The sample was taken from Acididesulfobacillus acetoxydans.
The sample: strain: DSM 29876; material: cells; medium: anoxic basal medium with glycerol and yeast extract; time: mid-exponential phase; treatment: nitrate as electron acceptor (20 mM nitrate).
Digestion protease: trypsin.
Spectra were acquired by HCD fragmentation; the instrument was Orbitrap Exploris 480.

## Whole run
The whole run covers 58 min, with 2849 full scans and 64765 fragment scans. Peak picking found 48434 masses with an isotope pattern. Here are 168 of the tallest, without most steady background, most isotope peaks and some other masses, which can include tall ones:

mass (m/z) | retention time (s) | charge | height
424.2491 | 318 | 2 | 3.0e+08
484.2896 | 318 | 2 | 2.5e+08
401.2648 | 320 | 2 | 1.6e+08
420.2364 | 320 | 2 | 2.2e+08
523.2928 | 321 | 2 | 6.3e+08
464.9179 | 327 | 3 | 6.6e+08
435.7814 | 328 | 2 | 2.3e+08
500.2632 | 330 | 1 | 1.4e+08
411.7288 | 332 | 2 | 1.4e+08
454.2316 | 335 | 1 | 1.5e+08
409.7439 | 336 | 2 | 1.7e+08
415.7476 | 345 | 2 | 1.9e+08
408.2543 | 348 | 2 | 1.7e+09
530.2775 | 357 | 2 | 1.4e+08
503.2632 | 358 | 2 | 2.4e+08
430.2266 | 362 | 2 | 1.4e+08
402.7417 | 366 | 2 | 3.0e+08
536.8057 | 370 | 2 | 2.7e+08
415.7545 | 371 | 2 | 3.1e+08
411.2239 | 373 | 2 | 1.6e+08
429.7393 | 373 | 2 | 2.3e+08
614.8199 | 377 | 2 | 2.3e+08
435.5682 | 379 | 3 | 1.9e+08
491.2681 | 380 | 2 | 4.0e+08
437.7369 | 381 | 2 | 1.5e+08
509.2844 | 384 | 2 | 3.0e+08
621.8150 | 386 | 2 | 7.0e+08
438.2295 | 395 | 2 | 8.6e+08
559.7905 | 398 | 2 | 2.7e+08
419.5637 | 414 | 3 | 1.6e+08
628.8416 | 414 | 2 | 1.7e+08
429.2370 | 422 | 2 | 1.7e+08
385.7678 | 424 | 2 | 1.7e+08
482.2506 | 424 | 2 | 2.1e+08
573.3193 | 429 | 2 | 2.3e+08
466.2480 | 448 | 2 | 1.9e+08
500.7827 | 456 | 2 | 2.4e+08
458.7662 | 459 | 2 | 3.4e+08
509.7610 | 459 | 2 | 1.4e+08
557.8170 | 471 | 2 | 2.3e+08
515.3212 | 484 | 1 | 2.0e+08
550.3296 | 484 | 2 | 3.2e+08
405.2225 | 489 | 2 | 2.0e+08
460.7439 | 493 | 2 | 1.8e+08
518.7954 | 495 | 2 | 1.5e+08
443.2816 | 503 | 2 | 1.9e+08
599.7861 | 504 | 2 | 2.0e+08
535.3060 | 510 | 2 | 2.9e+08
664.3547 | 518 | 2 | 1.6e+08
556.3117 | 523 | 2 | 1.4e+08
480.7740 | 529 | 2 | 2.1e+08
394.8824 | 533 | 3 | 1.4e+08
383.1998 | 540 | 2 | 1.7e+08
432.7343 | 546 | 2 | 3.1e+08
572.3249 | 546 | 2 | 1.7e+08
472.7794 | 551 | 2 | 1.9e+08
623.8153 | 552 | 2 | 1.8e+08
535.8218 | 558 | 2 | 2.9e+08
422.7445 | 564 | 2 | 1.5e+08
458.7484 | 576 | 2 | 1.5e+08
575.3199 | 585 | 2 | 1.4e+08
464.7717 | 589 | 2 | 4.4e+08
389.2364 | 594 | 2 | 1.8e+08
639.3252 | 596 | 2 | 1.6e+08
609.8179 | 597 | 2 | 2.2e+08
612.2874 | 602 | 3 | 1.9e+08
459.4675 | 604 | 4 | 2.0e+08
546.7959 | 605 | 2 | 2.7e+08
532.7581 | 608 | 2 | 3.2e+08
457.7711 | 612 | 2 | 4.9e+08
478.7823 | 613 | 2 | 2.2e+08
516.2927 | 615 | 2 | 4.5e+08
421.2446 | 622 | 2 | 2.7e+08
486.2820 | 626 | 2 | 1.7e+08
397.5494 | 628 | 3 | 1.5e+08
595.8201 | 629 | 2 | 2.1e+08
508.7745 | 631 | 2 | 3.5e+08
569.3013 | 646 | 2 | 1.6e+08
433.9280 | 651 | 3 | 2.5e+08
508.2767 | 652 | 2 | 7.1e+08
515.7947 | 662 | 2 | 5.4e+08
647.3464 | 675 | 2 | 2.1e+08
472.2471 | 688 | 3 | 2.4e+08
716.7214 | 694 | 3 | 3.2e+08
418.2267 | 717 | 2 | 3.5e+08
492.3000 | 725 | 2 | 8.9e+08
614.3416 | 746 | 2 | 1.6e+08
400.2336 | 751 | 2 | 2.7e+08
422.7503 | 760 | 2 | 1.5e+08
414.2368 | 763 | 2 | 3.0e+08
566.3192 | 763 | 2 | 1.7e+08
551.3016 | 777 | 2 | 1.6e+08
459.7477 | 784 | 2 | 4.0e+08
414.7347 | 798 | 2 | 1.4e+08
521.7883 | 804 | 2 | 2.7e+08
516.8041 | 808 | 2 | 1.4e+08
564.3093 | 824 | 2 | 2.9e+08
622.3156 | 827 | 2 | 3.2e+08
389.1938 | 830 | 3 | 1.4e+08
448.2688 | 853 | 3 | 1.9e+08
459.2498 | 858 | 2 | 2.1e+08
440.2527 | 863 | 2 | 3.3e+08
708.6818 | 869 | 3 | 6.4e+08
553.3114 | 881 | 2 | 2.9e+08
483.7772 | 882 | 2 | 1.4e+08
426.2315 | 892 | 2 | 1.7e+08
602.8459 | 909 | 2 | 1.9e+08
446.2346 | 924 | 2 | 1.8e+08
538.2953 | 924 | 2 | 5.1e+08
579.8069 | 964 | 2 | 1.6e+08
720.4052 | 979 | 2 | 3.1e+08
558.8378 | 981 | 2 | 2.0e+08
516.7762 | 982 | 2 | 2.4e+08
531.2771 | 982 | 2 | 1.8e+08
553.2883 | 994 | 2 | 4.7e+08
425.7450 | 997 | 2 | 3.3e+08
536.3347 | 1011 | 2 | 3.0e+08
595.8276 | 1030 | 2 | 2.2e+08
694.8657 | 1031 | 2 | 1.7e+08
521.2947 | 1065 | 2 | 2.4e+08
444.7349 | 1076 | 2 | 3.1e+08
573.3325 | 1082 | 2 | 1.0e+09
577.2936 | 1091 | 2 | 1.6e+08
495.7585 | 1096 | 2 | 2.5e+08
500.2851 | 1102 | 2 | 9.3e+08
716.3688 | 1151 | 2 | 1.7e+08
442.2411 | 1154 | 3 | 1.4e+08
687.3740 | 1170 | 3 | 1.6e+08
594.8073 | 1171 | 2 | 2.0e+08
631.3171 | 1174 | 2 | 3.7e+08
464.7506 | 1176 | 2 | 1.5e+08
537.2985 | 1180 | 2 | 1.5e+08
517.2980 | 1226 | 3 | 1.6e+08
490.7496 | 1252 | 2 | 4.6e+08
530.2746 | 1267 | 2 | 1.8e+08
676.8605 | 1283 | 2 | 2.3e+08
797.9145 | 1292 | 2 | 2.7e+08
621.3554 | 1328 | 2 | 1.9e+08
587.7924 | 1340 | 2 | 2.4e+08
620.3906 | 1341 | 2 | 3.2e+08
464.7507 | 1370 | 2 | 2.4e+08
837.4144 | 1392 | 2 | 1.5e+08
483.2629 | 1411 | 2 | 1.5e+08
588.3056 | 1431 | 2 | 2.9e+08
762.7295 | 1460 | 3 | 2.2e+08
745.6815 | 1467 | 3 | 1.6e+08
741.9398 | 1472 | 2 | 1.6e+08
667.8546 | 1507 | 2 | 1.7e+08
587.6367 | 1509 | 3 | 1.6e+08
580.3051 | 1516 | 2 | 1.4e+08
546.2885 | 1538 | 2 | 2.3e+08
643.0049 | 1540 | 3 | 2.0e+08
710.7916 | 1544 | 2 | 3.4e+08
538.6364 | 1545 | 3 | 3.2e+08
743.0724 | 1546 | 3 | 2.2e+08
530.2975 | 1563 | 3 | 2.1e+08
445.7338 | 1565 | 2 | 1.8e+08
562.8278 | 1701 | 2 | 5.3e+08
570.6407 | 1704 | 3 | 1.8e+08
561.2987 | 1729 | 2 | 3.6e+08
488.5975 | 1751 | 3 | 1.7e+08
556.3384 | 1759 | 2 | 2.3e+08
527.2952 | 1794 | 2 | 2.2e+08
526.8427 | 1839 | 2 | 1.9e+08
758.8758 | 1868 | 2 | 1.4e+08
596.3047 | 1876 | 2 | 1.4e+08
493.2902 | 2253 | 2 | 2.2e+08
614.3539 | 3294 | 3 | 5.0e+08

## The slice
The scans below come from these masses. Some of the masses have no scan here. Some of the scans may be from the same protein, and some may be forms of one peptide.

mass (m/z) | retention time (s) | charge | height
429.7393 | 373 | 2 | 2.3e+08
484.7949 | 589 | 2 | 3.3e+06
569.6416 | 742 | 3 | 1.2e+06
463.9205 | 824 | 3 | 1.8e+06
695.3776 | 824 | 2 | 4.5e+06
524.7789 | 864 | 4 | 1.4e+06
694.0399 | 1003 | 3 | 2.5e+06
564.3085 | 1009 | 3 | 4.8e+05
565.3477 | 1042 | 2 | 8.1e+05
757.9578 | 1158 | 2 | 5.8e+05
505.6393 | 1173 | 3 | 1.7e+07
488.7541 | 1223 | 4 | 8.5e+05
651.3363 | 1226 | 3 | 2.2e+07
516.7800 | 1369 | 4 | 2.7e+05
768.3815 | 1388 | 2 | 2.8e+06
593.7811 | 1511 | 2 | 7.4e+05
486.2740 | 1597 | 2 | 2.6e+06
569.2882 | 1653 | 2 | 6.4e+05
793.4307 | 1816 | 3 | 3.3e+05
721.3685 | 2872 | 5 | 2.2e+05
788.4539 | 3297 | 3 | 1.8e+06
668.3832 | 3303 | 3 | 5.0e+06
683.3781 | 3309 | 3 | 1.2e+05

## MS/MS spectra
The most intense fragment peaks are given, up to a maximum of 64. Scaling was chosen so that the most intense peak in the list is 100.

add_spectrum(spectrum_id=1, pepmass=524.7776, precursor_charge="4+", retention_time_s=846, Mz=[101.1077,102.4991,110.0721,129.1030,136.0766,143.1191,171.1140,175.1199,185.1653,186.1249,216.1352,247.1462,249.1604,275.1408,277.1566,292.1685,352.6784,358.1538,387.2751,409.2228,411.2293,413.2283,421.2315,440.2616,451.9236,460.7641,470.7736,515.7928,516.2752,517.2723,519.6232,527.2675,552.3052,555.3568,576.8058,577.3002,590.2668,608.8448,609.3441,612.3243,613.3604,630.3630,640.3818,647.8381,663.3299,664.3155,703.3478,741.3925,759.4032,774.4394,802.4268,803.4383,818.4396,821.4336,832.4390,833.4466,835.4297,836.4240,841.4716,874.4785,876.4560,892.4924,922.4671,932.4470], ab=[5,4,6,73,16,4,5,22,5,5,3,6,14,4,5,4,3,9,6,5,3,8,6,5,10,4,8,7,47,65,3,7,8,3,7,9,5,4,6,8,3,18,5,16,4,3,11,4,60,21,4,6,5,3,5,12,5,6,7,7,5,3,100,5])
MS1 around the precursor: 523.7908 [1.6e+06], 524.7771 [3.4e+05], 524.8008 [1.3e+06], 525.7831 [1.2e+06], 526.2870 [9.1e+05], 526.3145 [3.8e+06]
Call: M[Oxidation]NKAELVAAVAEKTDM[Oxidation]SKK
Match confidence: 0.90
Interpreted peaks: y1-H2O+ at 129.10 | y12++ at 647.84 | b6+ at 703.35 | y11++ at 612.32 | y9++ at 527.27 | y10++ at 576.81 | y7-NH3+ at 836.42 | y15++ at 818.44 | y7-H2O+ at 835.43 | imm(K) at 101.11 | b5+ at 590.27 | b7+ at 802.43

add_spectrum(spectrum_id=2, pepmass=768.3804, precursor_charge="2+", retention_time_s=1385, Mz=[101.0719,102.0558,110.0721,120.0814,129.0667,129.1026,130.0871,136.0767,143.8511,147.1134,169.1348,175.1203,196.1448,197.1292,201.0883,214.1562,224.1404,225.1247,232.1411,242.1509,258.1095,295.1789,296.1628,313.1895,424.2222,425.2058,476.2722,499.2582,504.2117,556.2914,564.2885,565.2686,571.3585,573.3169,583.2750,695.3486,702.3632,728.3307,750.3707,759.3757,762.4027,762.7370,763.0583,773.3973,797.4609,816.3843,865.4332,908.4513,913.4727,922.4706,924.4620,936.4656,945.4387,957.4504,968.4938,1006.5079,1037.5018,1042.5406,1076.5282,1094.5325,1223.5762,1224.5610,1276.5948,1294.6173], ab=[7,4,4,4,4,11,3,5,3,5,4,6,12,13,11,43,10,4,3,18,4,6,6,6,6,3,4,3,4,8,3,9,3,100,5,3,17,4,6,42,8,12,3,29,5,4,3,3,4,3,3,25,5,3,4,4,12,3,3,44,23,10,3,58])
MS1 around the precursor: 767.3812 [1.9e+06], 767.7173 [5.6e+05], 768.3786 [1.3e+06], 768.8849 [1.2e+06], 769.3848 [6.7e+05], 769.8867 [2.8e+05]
Call: QIAEGTYAEPPFGR
Match confidence: 0.99
Interpreted peaks: y5+ at 573.32 | y12+ at 1294.62 | y10+ at 1094.53 | a2+ at 214.16 | p-H2O++ at 759.38 | y7+ at 773.40 | y8+ at 936.47 | y11+ at 1223.58 | b2+ at 242.15 | y6+ at 702.36 | y9+ at 1037.50 | int(AE) at 201.09 | b2-H2O+ at 224.14 | y5-NH3+ at 556.29 | a1+ at 101.07 | b3-NH3+ at 296.16 | b3+ at 313.19 | b4-H2O+ at 424.22 | y1+ at 175.12 | b3-H2O+ at 295.18 | imm(Y) at 136.08 | b6-NH3+ at 583.28 | b9-H2O+ at 945.44 | imm(F) at 120.08 | b2-NH3+ at 225.12 | b8-H2O+ at 816.38 | int(AEG) at 258.11 | imm(E) at 102.06 | b4-NH3+ at 425.21 | y12-H2O+ at 1276.59 | y2+ at 232.14 | y10-H2O+ at 1076.53 | y13-H2O++ at 695.35 | b5+ at 499.26

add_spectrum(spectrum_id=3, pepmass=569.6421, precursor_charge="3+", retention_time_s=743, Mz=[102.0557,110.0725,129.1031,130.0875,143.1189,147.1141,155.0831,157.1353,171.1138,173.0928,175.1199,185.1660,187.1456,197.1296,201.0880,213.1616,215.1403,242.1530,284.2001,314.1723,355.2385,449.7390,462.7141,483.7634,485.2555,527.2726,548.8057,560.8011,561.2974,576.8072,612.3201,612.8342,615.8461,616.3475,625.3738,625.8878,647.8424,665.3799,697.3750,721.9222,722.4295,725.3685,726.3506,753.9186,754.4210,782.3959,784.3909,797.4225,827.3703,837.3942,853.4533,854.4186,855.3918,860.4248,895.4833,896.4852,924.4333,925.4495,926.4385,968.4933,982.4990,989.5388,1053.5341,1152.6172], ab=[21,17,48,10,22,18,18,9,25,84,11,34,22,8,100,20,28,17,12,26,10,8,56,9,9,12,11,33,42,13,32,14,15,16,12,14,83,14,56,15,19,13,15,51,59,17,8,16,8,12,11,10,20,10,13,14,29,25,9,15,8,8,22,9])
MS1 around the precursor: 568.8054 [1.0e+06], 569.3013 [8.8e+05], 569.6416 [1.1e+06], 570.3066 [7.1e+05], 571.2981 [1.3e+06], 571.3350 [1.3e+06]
Relative to scan 1, the neutral mass is about 389.18 Da lighter. The peaks in common include that scan's y9++, y10++, y11++ and y12++. Shifted by that mass: that scan's b5+ to 201.09 (b2+ here), b6+ to 314.17 (b3+ here).
Call: AELVAAVAEKTDM[Oxidation]SKK
Match confidence: 0.99
Interpreted peaks: b2+ at 201.09 | a2+ at 173.09 | y12++ at 647.84 | y14++ M+1 at 754.42 | y13++ at 697.38 | y14++ at 753.92 | y1-H2O+ at 129.10 | y11++ at 612.32 | b3+ at 314.17 | y9+ at 1053.53 | imm(E) at 102.06 | y14-CH4SO++ M+1 at 722.43 | y1+ at 147.11 | int(VAA) at 242.15 | y12-CH4SO++ M+1 at 616.35 | y14-CH4SO++ at 721.92 | y12-CH4SO++ at 615.85 | y13-CH4SO++ at 665.38 | y10++ at 576.81 | y6+ at 725.37 | int(LVA) at 284.20 | y9++ at 527.27 | y7+ at 853.45 | y1-NH3+ at 130.09 | int(LVAA) at 355.24 | y10+ at 1152.62 | y8+ at 982.50 | y9-CH4SO+ at 989.54

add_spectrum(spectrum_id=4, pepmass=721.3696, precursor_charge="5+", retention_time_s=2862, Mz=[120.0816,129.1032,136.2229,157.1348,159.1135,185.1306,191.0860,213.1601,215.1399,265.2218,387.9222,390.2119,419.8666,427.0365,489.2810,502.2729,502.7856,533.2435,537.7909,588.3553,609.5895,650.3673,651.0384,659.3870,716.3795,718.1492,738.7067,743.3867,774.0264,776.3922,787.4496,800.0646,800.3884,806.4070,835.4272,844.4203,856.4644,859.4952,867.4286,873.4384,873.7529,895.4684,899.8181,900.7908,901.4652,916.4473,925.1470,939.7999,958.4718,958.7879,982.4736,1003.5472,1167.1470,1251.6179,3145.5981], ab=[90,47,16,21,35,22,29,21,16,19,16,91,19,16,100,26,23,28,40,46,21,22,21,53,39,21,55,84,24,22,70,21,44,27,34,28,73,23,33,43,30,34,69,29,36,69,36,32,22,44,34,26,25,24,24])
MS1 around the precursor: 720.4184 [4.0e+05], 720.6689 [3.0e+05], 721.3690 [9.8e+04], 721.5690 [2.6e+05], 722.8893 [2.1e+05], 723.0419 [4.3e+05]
Call: no peptide assigned

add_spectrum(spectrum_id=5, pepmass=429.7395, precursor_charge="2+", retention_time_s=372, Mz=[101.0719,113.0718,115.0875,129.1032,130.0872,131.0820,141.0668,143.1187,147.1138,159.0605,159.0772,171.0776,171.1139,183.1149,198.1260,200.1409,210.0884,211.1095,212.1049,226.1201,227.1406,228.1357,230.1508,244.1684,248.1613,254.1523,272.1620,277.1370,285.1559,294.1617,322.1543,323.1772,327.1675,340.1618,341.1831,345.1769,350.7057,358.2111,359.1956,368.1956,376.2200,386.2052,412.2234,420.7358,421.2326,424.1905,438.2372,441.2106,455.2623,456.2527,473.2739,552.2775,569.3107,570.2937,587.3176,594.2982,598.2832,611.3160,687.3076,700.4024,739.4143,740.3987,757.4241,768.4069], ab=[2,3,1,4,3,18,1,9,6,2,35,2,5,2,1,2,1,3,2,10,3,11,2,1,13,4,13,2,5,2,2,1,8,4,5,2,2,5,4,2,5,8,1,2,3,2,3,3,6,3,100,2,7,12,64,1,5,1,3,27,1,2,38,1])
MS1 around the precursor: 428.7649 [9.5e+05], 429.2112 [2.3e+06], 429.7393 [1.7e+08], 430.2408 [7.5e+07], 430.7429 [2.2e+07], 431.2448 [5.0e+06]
Call: TGLNPQTK
Match confidence: 0.99
Interpreted peaks: y4+ at 473.27 | y5+ at 587.32 | y7+ at 757.42 | b2+ at 159.08 | y6+ at 700.40 | a2+ at 131.08 | y2+ at 248.16 | b3+ at 272.16 | y5-NH3+ at 570.29 | y4-H2O++ at 228.14 | int(PQ) at 226.12 | int(GL-CO) at 143.12 | b4+ at 386.21 | int(PQT) at 327.17 | y5-H2O+ at 569.31 | y4-H2O+ at 455.26 | y1+ at 147.11 | y3+ at 376.22 | int(GL) at 171.11 | y5-H2O++ at 285.16 | y3-H2O+ at 358.21 | b3-H2O+ at 254.15 | y3-NH3+ at 359.20 | int(NPQ) at 340.16 | y1-H2O+ at 129.10 | int(NPQT) at 441.21 | y1-NH3+ at 130.09 | b4-H2O+ at 368.20 | p-H2O++ at 420.74 | y5++ at 294.16 | y7-NH3+ at 740.40 | y6++ at 350.71 | y2-H2O+ at 230.15 | imm(Q) at 101.07 | int(NP) at 212.10 | b6+ at 611.32 | int(PQ-CO) at 198.13 | a3+ at 244.17 | y7-H2O+ at 739.41 | b2-H2O+ at 141.07

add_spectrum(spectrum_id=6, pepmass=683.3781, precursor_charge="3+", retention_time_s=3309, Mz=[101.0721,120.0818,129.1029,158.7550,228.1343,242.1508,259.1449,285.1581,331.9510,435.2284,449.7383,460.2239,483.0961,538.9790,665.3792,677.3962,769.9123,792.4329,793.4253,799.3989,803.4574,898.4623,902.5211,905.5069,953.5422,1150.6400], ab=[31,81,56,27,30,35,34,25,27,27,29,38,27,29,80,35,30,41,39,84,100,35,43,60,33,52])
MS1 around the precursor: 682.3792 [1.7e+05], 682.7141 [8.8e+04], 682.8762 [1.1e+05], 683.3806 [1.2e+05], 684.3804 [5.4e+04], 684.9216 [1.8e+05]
Call: DAEKAVNAVFTVIEETLAK
Match confidence: 0.60
Interpreted peaks: y7+ at 803.46 | b8+ at 799.40 | imm(F) at 120.08 | y1-H2O+ at 129.10 | y10+ at 1150.64 | y8+ at 902.52 | b9+ at 898.46 | b9++ at 449.74 | int(AVN) at 285.16

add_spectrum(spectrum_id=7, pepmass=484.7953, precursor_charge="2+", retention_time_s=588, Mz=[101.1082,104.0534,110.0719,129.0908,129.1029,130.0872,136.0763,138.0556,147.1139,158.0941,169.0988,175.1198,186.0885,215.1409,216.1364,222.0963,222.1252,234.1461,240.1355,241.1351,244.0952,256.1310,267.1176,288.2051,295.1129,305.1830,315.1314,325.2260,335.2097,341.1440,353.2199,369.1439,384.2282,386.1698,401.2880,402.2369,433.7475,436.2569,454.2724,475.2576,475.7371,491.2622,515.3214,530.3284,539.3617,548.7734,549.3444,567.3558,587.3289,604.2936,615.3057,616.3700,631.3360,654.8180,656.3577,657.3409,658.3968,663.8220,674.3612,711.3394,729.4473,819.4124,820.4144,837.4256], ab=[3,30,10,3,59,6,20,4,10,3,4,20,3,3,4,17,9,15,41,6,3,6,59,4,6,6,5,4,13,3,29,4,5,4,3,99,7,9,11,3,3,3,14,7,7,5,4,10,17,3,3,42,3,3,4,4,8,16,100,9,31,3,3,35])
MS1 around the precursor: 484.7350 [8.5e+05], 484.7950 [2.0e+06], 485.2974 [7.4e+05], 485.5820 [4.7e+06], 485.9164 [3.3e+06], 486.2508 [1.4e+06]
Call: [Glu->pyro-Glu]-EKITIPASK
Match confidence: 0.70
Interpreted peaks: y4+ at 402.24 | y1-H2O+ at 129.10 | y6+ at 616.37 | b2+ at 240.14 | y7+ at 729.45 | b3+ at 353.22 | y2+ at 234.15 | y5+ at 515.32 | b3-H2O+ at 335.21 | b4+ at 454.27 | y1+ at 147.11 | b5+ at 567.36 | b4-H2O+ at 436.26 | b2-H2O+ at 222.13 | a5+ at 539.36 | y1-NH3+ at 130.09 | y3+ at 305.18 | int(PAS) at 256.13 | y4-H2O+ at 384.23 | a3+ at 325.23 | b5-H2O+ at 549.34 | y2-H2O+ at 216.14 | int(PA) at 169.10 | int(IT) at 215.14 | imm(K) at 101.11

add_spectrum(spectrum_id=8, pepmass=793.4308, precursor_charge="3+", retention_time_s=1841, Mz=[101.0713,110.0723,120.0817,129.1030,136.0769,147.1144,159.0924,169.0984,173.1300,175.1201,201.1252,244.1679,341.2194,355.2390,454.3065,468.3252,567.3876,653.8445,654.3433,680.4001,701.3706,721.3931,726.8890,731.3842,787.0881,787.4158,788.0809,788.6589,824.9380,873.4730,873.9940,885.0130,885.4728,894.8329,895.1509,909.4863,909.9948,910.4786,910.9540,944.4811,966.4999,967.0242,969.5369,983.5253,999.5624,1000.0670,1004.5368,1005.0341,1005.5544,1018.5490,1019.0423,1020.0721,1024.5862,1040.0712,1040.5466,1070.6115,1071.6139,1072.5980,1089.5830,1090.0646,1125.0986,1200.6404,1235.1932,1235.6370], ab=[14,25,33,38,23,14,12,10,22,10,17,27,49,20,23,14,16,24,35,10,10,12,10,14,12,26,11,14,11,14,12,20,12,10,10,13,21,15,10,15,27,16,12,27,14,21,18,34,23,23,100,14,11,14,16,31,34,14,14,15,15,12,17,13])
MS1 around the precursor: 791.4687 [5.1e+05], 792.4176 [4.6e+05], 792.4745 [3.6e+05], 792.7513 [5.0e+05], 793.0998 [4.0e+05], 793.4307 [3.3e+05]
Call: GLALLRYPADYREEIGFAPPK selected as M+2
Match confidence: 0.85
Interpreted peaks: b18++ M+1 at 1019.04 | y3+ at 341.22 | y1-H2O+ at 129.10 | y11++ M+1 at 654.34 | b10+ M+1 at 1071.61 | imm(F) at 120.08 | b10+ at 1070.61 | y2+ at 244.17 | p-NH3+++ M+1 at 787.42 | y11++ at 653.84 | b18++ at 1018.55 | imm(Y) at 136.08 | b16++ M+1 at 909.99 | b4+ at 355.24 | y1+ at 147.11 | b5+ at 468.33 | b16++ at 909.49 | p-NH3+++ at 787.09

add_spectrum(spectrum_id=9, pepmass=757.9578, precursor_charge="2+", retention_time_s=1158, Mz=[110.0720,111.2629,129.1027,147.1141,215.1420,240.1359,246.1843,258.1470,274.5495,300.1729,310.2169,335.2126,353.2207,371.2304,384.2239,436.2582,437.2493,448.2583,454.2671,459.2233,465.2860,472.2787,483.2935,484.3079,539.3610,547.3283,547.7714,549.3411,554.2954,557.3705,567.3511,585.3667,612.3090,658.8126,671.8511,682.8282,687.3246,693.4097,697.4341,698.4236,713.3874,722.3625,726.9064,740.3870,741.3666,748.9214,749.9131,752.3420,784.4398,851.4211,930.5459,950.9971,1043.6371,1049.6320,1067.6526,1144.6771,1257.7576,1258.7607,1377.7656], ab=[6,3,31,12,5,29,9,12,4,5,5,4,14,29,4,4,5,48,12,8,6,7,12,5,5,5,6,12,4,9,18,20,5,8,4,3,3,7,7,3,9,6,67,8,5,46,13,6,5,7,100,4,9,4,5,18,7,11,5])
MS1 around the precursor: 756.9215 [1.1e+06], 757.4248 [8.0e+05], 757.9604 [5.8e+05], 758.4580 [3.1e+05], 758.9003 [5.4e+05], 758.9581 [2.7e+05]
Call: EKITIPASKVPGFK
Match confidence: 0.99
Interpreted peaks: y9+ at 930.55 | y4+ at 448.26 | y1-H2O+ at 129.10 | b2-H2O+ at 240.14 | b3+ at 371.23 | b5+ at 585.37 | y11+ at 1144.68 | b5-H2O+ at 567.35 | b3-H2O+ at 353.22 | b2+ at 258.15 | y1+ at 147.11 | b4-H2O+ at 454.27 | int(PASKV) at 483.29 | a5+ at 557.37 | y10+ at 1043.64 | b4+ at 472.28 | y12+ at 1257.76 | int(IT) at 215.14 | b10+ at 1067.65 | y5+ at 547.33 | int(PASK) at 384.22 | b10-H2O+ at 1049.63

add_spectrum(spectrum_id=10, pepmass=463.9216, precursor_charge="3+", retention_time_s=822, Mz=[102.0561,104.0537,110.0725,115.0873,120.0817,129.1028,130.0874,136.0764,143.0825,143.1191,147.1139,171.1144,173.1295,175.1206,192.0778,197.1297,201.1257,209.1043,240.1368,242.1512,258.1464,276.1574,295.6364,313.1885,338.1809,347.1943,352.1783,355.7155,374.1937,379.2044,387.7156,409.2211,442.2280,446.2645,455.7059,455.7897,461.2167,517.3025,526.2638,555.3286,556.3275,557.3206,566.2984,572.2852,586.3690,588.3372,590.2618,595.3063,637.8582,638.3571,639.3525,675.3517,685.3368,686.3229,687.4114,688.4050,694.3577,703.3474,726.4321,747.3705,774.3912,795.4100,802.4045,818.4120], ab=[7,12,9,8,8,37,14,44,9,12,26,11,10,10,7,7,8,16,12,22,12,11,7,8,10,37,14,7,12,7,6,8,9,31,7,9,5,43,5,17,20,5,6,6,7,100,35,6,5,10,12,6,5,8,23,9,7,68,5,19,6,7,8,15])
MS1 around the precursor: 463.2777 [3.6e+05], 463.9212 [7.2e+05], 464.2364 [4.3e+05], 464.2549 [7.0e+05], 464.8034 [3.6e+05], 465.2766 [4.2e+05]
Call: M[Oxidation]NKAELVAAVAEK
Match confidence: 0.99
Interpreted peaks: y6+ at 588.34 | b6+ at 703.35 | y5+ at 517.30 | y1-H2O+ at 129.10 | y3+ at 347.19 | b5+ at 590.26 | y4+ at 446.26 | y1+ at 147.11 | y7+ at 687.41 | int(VAA) at 242.15 | y11-NH3++ at 556.33 | b6++ at 352.18 | y1-NH3+ at 130.09 | int(VA-CO) at 143.12 | b6-CH4SO+ at 639.35 | y2-H2O+ at 258.15 | imm(M) at 104.05 | int(VA) at 171.11 | y2+ at 276.16 | int(AA) at 143.08 | b6-NH3+ at 686.32 | int(AAVA) at 313.19 | int(AA-CO) at 115.09 | b5++ at 295.64 | imm(E) at 102.06 | a6+ at 675.35 | b5-CH4SO+ at 526.26 | b4+ at 461.22 | b6-H2O+ at 685.34

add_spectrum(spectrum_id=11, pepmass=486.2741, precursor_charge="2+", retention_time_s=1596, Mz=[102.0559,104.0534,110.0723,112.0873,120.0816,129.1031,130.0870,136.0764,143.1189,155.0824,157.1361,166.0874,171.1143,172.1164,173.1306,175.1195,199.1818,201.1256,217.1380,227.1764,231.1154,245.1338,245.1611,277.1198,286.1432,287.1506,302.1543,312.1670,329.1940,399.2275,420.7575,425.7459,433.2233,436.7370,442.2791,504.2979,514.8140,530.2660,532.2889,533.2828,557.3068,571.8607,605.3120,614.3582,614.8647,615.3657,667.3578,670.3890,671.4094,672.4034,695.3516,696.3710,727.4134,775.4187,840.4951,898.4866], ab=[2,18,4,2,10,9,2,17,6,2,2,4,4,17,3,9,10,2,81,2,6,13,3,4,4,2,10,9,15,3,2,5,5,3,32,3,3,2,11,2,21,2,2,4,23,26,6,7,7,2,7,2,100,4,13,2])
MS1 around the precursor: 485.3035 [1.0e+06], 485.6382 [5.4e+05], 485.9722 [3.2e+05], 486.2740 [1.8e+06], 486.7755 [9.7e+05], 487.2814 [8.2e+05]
Call: MIGLDIPGR
Match confidence: 0.99
Interpreted peaks: y7+ at 727.41 | a2+ at 217.14 | y4+ at 442.28 | y5+ at 557.31 | imm(M) at 104.05 | y3+ at 329.19 | b2+ at 245.13 | y8+ at 840.50 | b3+ at 302.15 | y1+ at 175.12 | y3-NH3+ at 312.17 | y6+ at 670.39 | int(IG-CO) at 143.12 | int(IG) at 171.11 | int(GLD) at 286.14 | int(IGLD) at 399.23 | b5+ at 530.27 | int(PG) at 155.08 | imm(R-NH3) at 112.09

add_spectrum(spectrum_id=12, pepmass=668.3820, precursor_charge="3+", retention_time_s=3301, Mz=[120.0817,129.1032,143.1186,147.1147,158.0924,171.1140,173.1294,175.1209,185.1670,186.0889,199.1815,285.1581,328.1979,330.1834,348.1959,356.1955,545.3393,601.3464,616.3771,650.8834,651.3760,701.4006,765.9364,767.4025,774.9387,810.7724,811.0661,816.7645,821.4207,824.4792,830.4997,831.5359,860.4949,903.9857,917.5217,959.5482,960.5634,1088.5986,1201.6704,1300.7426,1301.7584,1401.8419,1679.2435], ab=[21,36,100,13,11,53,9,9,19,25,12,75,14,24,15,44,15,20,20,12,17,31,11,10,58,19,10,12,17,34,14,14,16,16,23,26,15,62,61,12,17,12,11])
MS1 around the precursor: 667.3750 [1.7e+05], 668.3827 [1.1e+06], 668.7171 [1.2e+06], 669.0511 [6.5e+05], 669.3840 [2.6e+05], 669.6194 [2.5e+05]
Call: AVNAVFTVIEETLAKLER
Match confidence: 0.99
Interpreted peaks: a2+ at 143.12 | b3+ at 285.16 | y9+ at 1088.60 | y10+ at 1201.67 | y13++ at 774.94 | b2+ at 171.11 | b4+ at 356.20 | y14++ at 824.48 | y12++ at 701.40 | y8+ at 959.55 | int(NA) at 186.09 | int(VFT-H2O) at 330.18 | imm(F) at 120.08 | y5+ at 616.38 | y10++ at 601.35 | int(VFT) at 348.20 | y4+ at 545.34 | a4+ at 328.20 | y7+ at 830.50 | y11+ at 1300.74 | y11++ at 650.88 | y1-NH3+ at 158.09 | y13-H2O++ at 765.94 | y1+ at 175.12

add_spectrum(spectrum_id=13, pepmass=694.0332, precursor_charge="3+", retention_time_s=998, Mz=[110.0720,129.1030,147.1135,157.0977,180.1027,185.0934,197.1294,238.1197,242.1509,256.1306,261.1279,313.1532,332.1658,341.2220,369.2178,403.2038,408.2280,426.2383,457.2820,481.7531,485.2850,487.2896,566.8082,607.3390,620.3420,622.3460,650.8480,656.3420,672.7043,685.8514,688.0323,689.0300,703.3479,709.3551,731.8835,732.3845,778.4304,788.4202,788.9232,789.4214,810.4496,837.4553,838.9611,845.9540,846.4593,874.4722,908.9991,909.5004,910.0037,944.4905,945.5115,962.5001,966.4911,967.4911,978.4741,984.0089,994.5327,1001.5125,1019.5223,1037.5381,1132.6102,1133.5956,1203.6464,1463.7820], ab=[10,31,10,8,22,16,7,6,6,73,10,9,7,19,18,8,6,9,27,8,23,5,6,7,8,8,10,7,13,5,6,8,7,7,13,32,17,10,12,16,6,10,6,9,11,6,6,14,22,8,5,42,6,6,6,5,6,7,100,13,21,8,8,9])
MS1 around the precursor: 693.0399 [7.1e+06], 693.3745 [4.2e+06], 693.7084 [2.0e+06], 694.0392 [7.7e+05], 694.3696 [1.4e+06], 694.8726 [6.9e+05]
Compared with scan 10, the neutral mass is about 690.33 Da heavier. Shared peaks include scan 10's b6+ and y1+. Moved by the same mass: that scan's y2+ to 966.49 (y8+ here), y3+ to 1037.54 (y9+ here).
Call: M[Oxidation]NKAELVAAVAEKTDMSKK
Match confidence: 0.99
Interpreted peaks: y9-H2O+ at 1019.52 | y1-H2O+ at 129.10 | y17++ at 910.00 | int(VAAV) at 341.22 | y9+ at 1037.54 | p-CH4SO+++ at 672.70 | y16++ M+1 at 846.46 | y7+ at 837.46 | y1+ at 147.11 | y16++ at 845.95 | b9+ at 944.49 | y6+ at 709.36 | b6+ at 703.35 | int(VAA) at 242.15 | b18++ at 967.49 | y8+ at 966.49 | p-H2O+++ at 688.03 | y15++ at 810.45
Another precursor seems to contribute: SPAIGPSGTYPNVK, 2+, precursor 694.37. Ions: b2+ at 185.09 | b3+ at 256.13 | b5+ at 426.24 | y4+ at 457.28 | y5+ at 620.34 | y9+ at 962.50 | y11+ at 1132.61 | y12+ at 1203.65

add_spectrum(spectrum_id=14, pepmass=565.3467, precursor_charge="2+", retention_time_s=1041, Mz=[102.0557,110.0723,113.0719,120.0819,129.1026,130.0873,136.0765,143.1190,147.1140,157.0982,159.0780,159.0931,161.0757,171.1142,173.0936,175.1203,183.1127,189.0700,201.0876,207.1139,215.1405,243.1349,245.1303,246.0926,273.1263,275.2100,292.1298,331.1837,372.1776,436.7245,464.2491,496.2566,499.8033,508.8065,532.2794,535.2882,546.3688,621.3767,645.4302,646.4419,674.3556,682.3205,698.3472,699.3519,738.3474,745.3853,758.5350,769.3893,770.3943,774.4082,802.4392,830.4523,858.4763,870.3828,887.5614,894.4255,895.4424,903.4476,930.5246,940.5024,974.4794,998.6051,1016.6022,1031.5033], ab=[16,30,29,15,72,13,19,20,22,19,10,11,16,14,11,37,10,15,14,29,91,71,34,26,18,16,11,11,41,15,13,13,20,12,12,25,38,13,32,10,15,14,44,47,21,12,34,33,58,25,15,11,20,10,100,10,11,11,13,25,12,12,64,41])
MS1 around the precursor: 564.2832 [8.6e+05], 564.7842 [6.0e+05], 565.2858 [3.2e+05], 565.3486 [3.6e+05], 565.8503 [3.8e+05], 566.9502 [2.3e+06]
Call: IEELVSALKK
Match confidence: 0.99
Interpreted peaks: y8+ at 887.56 | a2+ at 215.14 | y1-H2O+ at 129.10 | b2+ at 243.13 | y9+ at 1016.60 | b3+ at 372.18 | y5+ at 546.37 | y6+ at 645.43 | y1+ at 147.11 | y9-H2O++ at 499.80 | imm(E) at 102.06 | y2+ at 275.21 | y1-NH3+ at 130.09 | y9++ at 508.81 | y9-H2O+ at 998.61
Another precursor seems to contribute: GMGLAYATSTR, 2+, precursor 564.28. Ions: y1+ at 175.12 | b2+ at 189.07 | b3+ at 246.09 | y4+ at 464.25 | y5+ at 535.29 | y6+ at 698.35 | y7+ at 769.39

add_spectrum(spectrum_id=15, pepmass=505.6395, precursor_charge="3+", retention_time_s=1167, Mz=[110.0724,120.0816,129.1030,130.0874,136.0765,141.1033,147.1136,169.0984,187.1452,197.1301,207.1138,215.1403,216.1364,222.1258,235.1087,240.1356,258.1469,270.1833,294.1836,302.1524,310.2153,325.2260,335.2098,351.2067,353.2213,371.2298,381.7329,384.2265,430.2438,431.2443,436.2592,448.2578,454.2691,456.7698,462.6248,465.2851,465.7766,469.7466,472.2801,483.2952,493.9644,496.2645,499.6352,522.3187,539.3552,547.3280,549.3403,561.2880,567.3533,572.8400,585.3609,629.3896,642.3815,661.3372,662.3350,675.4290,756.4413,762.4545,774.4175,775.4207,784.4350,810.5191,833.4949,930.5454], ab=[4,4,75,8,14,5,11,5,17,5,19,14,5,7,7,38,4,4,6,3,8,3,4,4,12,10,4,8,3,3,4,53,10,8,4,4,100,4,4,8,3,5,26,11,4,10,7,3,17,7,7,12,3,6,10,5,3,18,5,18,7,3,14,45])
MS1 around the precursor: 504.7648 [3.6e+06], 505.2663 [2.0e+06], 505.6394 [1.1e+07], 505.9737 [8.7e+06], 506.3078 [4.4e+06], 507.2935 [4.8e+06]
The same neutral mass as scan 9, at another charge and at about the same time. The peaks in common include that scan's b2+, b3+, b4+, b5+, y1+, y4+, y5+ and y9+.
Call: EKITIPASKVPGFK
Match confidence: 0.99
Interpreted peaks: y9++ at 465.78 | y1-H2O+ at 129.10 | y4+ at 448.26 | y9+ at 930.55 | b2-H2O+ at 240.14 | p-H2O+++ at 499.64 | y7+ at 762.45 | int(IT-CO) at 187.15 | b5-H2O+ at 567.35 | int(IT) at 215.14 | y8+ at 833.49 | y12++ at 629.39 | b3-H2O+ at 353.22 | y10++ at 522.32 | y1+ at 147.11 | b3+ at 371.23 | b4-H2O+ at 454.27 | y5+ at 547.33 | int(PASKV) at 483.30 | y1-NH3+ at 130.09 | y9-H2O++ at 456.77 | int(PASK) at 384.23 | y11++ at 572.84 | b5+ at 585.36 | y2+ at 294.18 | y6+ at 675.43 | int(PA) at 169.10 | int(VP) at 197.13 | int(SK) at 216.14 | int(PA-CO) at 141.10 | y13+++ at 462.62 | b2+ at 258.15 | imm(F) at 120.08 | b4+ at 472.28 | y3+ at 351.21 | y7++ at 381.73 | int(PGF) at 302.15 | int(KVP) at 325.23

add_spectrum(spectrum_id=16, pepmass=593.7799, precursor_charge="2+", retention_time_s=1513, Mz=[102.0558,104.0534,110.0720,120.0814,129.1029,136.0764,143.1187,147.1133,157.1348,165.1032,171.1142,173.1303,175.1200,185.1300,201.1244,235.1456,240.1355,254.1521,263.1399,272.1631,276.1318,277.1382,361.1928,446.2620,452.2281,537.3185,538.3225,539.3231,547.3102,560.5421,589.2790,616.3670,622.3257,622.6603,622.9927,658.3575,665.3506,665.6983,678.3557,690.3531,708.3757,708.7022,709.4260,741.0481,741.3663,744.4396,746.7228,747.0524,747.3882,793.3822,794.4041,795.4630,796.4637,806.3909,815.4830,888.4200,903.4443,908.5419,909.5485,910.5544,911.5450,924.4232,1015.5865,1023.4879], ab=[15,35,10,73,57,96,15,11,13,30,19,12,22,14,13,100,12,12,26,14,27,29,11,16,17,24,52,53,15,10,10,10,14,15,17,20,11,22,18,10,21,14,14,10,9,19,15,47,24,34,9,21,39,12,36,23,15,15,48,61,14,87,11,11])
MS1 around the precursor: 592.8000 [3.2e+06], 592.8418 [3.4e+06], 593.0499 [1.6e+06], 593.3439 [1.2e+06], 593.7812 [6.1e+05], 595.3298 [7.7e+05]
Call: YVMDMTGLEK
Match confidence: 0.99
Interpreted peaks: a2+ at 235.15 | imm(Y) at 136.08 | y8+ at 924.42 | y1-H2O+ at 129.10 | imm(M) at 104.05 | y7+ at 793.38 | b2+ at 263.14 | y6+ at 678.36 | y4+ at 446.26 | y5+ at 547.31 | imm(E) at 102.06 | int(TGL) at 272.16 | int(TGL-H2O) at 254.15 | y1+ at 147.11 | y9+ at 1023.49

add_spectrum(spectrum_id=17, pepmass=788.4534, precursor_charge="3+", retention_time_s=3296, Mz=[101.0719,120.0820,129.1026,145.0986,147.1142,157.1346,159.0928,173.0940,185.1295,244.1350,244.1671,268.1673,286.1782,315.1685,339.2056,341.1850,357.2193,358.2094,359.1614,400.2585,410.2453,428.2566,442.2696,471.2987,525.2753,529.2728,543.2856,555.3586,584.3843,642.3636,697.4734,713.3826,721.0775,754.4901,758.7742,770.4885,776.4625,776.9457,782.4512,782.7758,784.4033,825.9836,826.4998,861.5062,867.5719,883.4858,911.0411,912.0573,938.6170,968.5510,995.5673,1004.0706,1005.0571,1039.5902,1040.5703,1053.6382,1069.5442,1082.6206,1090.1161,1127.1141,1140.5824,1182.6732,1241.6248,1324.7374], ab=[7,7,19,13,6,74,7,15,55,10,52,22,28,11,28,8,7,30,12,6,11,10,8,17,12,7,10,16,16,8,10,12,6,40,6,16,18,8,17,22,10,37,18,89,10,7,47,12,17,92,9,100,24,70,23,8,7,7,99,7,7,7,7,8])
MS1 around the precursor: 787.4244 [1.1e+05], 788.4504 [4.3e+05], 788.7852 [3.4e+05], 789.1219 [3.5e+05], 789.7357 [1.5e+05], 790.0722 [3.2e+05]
Call: ALTAADVAVNRVEDALGLLLNPK
Match confidence: 0.99
Interpreted peaks: y19++ at 1004.07 | y21++ at 1090.12 | y18++ at 968.55 | y16++ at 861.51 | a2+ at 157.13 | y20++ at 1039.59 | b2+ at 185.13 | y2+ at 244.17 | y17++ at 911.04 | y7+ at 754.49 | y15++ at 825.98 | y3+ at 358.21 | b3+ at 286.18 | b4-H2O+ at 339.21 | b3-H2O+ at 268.17 | p-NH3+++ at 782.78 | y1-H2O+ at 129.10 | y14++ at 776.46 | p-H2O+++ at 782.45 | y9+ at 938.62 | y4+ at 471.30 | y5+ at 584.38 | int(TA) at 173.09 | int(TA-CO) at 145.10 | b8+ at 713.38 | b6-H2O+ at 525.28 | int(TAAD) at 359.16 | b5-H2O+ at 410.25 | b6+ at 543.29 | b5+ at 428.26 | y6+ at 697.47 | y8+ at 867.57 | y19-NH3++ at 995.57 | y10+ at 1053.64 | y3-NH3+ at 341.19 | b4+ at 357.22 | y11+ at 1182.67 | b11+ at 1082.62 | y1+ at 147.11 | a5+ at 400.26

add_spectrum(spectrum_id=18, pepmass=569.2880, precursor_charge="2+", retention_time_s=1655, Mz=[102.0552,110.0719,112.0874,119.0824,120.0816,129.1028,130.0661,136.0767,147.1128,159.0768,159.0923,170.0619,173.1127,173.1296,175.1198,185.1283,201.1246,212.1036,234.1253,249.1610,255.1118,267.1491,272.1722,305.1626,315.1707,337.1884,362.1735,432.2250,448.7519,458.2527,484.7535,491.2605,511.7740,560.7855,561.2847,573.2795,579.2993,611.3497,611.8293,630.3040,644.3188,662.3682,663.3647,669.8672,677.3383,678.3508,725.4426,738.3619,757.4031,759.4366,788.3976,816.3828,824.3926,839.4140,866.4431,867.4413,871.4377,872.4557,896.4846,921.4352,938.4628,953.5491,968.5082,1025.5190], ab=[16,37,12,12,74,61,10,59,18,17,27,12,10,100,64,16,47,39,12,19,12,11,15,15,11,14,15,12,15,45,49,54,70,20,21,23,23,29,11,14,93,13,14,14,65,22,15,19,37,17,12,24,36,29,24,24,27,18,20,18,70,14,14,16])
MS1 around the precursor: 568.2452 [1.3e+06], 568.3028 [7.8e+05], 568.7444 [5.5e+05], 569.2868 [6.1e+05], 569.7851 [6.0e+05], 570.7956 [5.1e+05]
Call: DRGMVAWFR
Match confidence: 0.99
Interpreted peaks: imm(F) at 120.08 | y8++ at 511.77 | y1+ at 175.12 | imm(W) at 159.09 | b7+ at 816.38 | y7+ at 866.44 | y4+ at 579.30 | y2-NH3+ at 305.16 | b6+ at 630.30 | imm(R-NH3) at 112.09 | b2-NH3+ at 255.11
Another precursor seems to contribute: LGPNIADWPR, 2+, precursor 569.81. Ions: y2+ at 272.17 | y3+ at 458.25 | y4+ at 573.28 | y5+ at 644.32 | y6+ at 757.40 | b8+ at 867.44 | y9+ at 1025.52

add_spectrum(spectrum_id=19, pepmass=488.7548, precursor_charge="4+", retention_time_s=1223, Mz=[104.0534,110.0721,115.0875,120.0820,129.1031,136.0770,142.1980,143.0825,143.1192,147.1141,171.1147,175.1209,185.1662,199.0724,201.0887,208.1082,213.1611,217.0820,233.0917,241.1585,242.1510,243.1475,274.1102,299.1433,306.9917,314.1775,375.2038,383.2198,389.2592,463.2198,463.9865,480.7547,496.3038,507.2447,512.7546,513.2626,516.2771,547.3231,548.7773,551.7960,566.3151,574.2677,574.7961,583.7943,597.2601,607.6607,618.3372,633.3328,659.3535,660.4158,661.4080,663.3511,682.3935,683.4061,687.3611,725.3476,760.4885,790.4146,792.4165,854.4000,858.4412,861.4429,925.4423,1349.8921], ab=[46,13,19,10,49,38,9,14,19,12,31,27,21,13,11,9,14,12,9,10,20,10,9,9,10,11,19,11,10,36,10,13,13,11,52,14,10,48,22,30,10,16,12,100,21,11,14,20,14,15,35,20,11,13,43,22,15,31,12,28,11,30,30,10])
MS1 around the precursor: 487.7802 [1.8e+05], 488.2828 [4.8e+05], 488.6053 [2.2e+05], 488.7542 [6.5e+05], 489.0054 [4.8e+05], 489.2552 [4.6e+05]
Call: MNKAELVAAVAEKTDM[Oxidation]SK
Match confidence: 0.99
Interpreted peaks: y11++ at 583.79 | y9++ at 512.75 | y1-H2O+ at 129.10 | imm(M) at 104.05 | b6+ at 687.36 | y8++ at 463.22 | y8+ at 925.44 | y8-CH4SO+ at 861.44 | y11-CH4SO++ at 551.80 | y7+ at 854.40 | y6+ at 725.35 | y5+ at 597.26 | int(VAA) at 242.15 | y12++ at 633.33 | b5+ at 574.27 | y9-CH4SO++ at 480.75 | y11-H2O++ at 574.80 | y1+ at 147.11 | y17+++ at 607.66

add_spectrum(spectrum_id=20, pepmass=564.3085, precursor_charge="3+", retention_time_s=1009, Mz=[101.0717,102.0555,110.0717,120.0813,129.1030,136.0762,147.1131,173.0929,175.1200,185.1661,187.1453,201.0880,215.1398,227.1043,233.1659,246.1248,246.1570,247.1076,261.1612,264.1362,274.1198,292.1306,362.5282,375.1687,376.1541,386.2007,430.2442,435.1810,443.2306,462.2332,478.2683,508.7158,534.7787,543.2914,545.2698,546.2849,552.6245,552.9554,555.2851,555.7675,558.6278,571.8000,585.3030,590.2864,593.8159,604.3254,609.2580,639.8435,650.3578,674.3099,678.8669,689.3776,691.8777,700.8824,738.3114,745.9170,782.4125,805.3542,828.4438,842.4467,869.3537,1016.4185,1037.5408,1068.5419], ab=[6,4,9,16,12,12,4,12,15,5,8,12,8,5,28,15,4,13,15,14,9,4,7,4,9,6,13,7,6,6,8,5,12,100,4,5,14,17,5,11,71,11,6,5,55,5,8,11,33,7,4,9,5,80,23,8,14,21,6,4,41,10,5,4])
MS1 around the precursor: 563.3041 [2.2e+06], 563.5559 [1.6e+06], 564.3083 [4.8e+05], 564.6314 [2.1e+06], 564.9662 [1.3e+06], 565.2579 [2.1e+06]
Compared with scan 3, the neutral mass is about 16.00 Da lighter. Shared peaks include scan 3's b2+ and y1+. Shifted by that mass, divided by the ion's charge: that scan's y9+ to 1037.54, y11++ to 604.33, y12++ to 639.84, y13++ to 689.38, y14++ to 745.92.
Call: AELVAAVAEKTDMSKK
Match confidence: 0.90
Interpreted peaks: p-NH3+++ at 558.63 | b2+ at 201.09 | y1-H2O+ at 129.10 | a2+ at 173.09 | y12++ at 639.84 | y13++ at 689.38 | y14++ at 745.92 | y9+ at 1037.54 | y11++ at 604.33 | imm(E) at 102.06 | y1+ at 147.11
Another precursor seems to contribute: LFMEM[Oxidation]SAER, 2+, precursor 565.26. Ions: y1+ at 175.12 | b2+ at 261.16 | y4+ at 462.23 | y6+ at 738.31 | y7+ at 869.35 | y8+ at 1016.42

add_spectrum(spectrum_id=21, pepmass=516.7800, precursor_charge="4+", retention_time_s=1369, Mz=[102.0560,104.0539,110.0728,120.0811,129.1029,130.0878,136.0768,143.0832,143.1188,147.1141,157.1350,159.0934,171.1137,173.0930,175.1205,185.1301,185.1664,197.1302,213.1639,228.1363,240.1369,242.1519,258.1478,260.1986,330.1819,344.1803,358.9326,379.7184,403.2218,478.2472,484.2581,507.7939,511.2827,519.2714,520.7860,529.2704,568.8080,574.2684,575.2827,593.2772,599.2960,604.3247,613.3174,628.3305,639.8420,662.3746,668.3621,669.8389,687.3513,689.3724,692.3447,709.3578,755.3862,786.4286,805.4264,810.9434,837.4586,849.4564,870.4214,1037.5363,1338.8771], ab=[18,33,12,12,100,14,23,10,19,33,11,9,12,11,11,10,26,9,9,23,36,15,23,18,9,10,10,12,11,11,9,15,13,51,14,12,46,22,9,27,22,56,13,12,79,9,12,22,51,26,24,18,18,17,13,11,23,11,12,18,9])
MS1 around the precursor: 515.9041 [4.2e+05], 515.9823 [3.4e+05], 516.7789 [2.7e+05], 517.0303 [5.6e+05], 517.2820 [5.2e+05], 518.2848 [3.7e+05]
Against scan 13, the neutral mass is about 15.99 Da lighter. Shared peaks include that scan's y1+, y6+, y7+ and y9+. Moved by the same mass: that scan's b6+ to 687.35.
Call: MNKAELVAAVAEKTDMSKK
Match confidence: 0.99
Interpreted peaks: y1-H2O+ at 129.10 | y12++ at 639.84 | y11++ at 604.32 | y9++ at 519.27 | b6+ at 687.35 | y10++ at 568.81 | int(EK-H2O) at 240.14 | imm(M) at 104.05 | y1+ at 147.11 | y13++ at 689.37 | int(EK) at 258.15 | y7+ at 837.46 | b5+ at 574.27 | int(VA-CO) at 143.12 | imm(E) at 102.06 | y6+ at 709.36 | y9+ at 1037.54 | b7+ at 786.43 | int(VAA) at 242.15 | y1-NH3+ at 130.09 | int(VA) at 171.11 | y11+++ at 403.22 | int(AA) at 143.08 | b6++ at 344.18
Another precursor seems to contribute: GGLLVDVGM[Oxidation]R, 2+, precursor 516.78. Ions: y1+ at 175.12 | b3+ at 228.14 | y4+ at 478.25 | y5+ at 593.28 | y6+ at 692.34 | y7+ at 805.43

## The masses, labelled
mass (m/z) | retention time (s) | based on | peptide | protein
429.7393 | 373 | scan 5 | TGLNPQTK | Bacterial DNA-binding protein (A0A8S0X396)
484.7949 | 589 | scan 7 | [Glu->pyro-Glu]-EKITIPASK (uncertain) | Bacterial DNA-binding protein (A0A8S0X396), if the peptide is right
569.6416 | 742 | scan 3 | AELVAAVAEKTDM[Oxidation]SKK | Bacterial DNA-binding protein (A0A8S0X396)
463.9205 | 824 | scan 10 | M[Oxidation]NKAELVAAVAEK | Bacterial DNA-binding protein (A0A8S0X396)
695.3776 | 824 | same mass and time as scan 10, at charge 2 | M[Oxidation]NKAELVAAVAEK | Bacterial DNA-binding protein (A0A8S0X396)
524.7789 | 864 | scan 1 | M[Oxidation]NKAELVAAVAEKTDM[Oxidation]SKK | Bacterial DNA-binding protein (A0A8S0X396)
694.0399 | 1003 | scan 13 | M[Oxidation]NKAELVAAVAEKTDMSKK | Bacterial DNA-binding protein (A0A8S0X396)
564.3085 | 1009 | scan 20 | AELVAAVAEKTDMSKK | Bacterial DNA-binding protein (A0A8S0X396)
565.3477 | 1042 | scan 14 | IEELVSALKK | Phosphate import ATP-binding protein PstB 2 (A0A8S0VW42)
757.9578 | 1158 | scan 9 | EKITIPASKVPGFK | Bacterial DNA-binding protein (A0A8S0X396)
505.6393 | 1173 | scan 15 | EKITIPASKVPGFK | Bacterial DNA-binding protein (A0A8S0X396)
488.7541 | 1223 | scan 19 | MNKAELVAAVAEKTDM[Oxidation]SK | Bacterial DNA-binding protein (A0A8S0X396)
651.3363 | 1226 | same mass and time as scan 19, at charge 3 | MNKAELVAAVAEKTDM[Oxidation]SK | Bacterial DNA-binding protein (A0A8S0X396)
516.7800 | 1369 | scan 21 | MNKAELVAAVAEKTDMSKK | Bacterial DNA-binding protein (A0A8S0X396)
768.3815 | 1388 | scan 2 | QIAEGTYAEPPFGR | Peptidase S54, rhomboid domain protein (A0A8S0W8K4)
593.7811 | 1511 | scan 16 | YVMDMTGLEK | cysteine-S-conjugate beta-lyase (A0A8S0WG61)
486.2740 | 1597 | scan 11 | MIGLDIPGR | AhpF (A0A8S0Y1W2)
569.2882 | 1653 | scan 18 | DRGMVAWFR | Peptidase S54, rhomboid domain protein (A0A8S0W8K4)
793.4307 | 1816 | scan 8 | GLALLRYPADYREEIGFAPPK selected as M+2 | Peptidase S54, rhomboid domain protein (A0A8S0W8K4)
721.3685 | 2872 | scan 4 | not assigned | -
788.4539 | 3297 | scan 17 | ALTAADVAVNRVEDALGLLLNPK | AhpF (A0A8S0Y1W2)
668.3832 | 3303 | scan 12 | AVNAVFTVIEETLAKLER | Bacterial DNA-binding protein (A0A8S0X396)
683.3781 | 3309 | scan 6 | DAEKAVNAVFTVIEETLAK (uncertain) | Bacterial DNA-binding protein (A0A8S0X396), if the peptide is right

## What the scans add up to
- Scans 1, 3, 5, 9, 10, 12, 13, 15, 19, 20 and 21: 7 peptides of Bacterial DNA-binding protein (DEACI_0534, A0A8S0X396). These scans cover residues 1-19, 24-41 and 59-80 of its 91 residues. Scans 6 and 7 may belong here too.
- Scans 2, 8 and 18: 3 peptides of Peptidase S54, rhomboid domain protein (DEACI_2549, A0A8S0W8K4). These scans cover residues 34-54 and 105-127 of its 342 residues.
- Scans 11 and 17: 2 peptides of AhpF (DEACI_0421, A0A8S0Y1W2). These scans cover residues 19-27 and 146-168 of its 176 residues.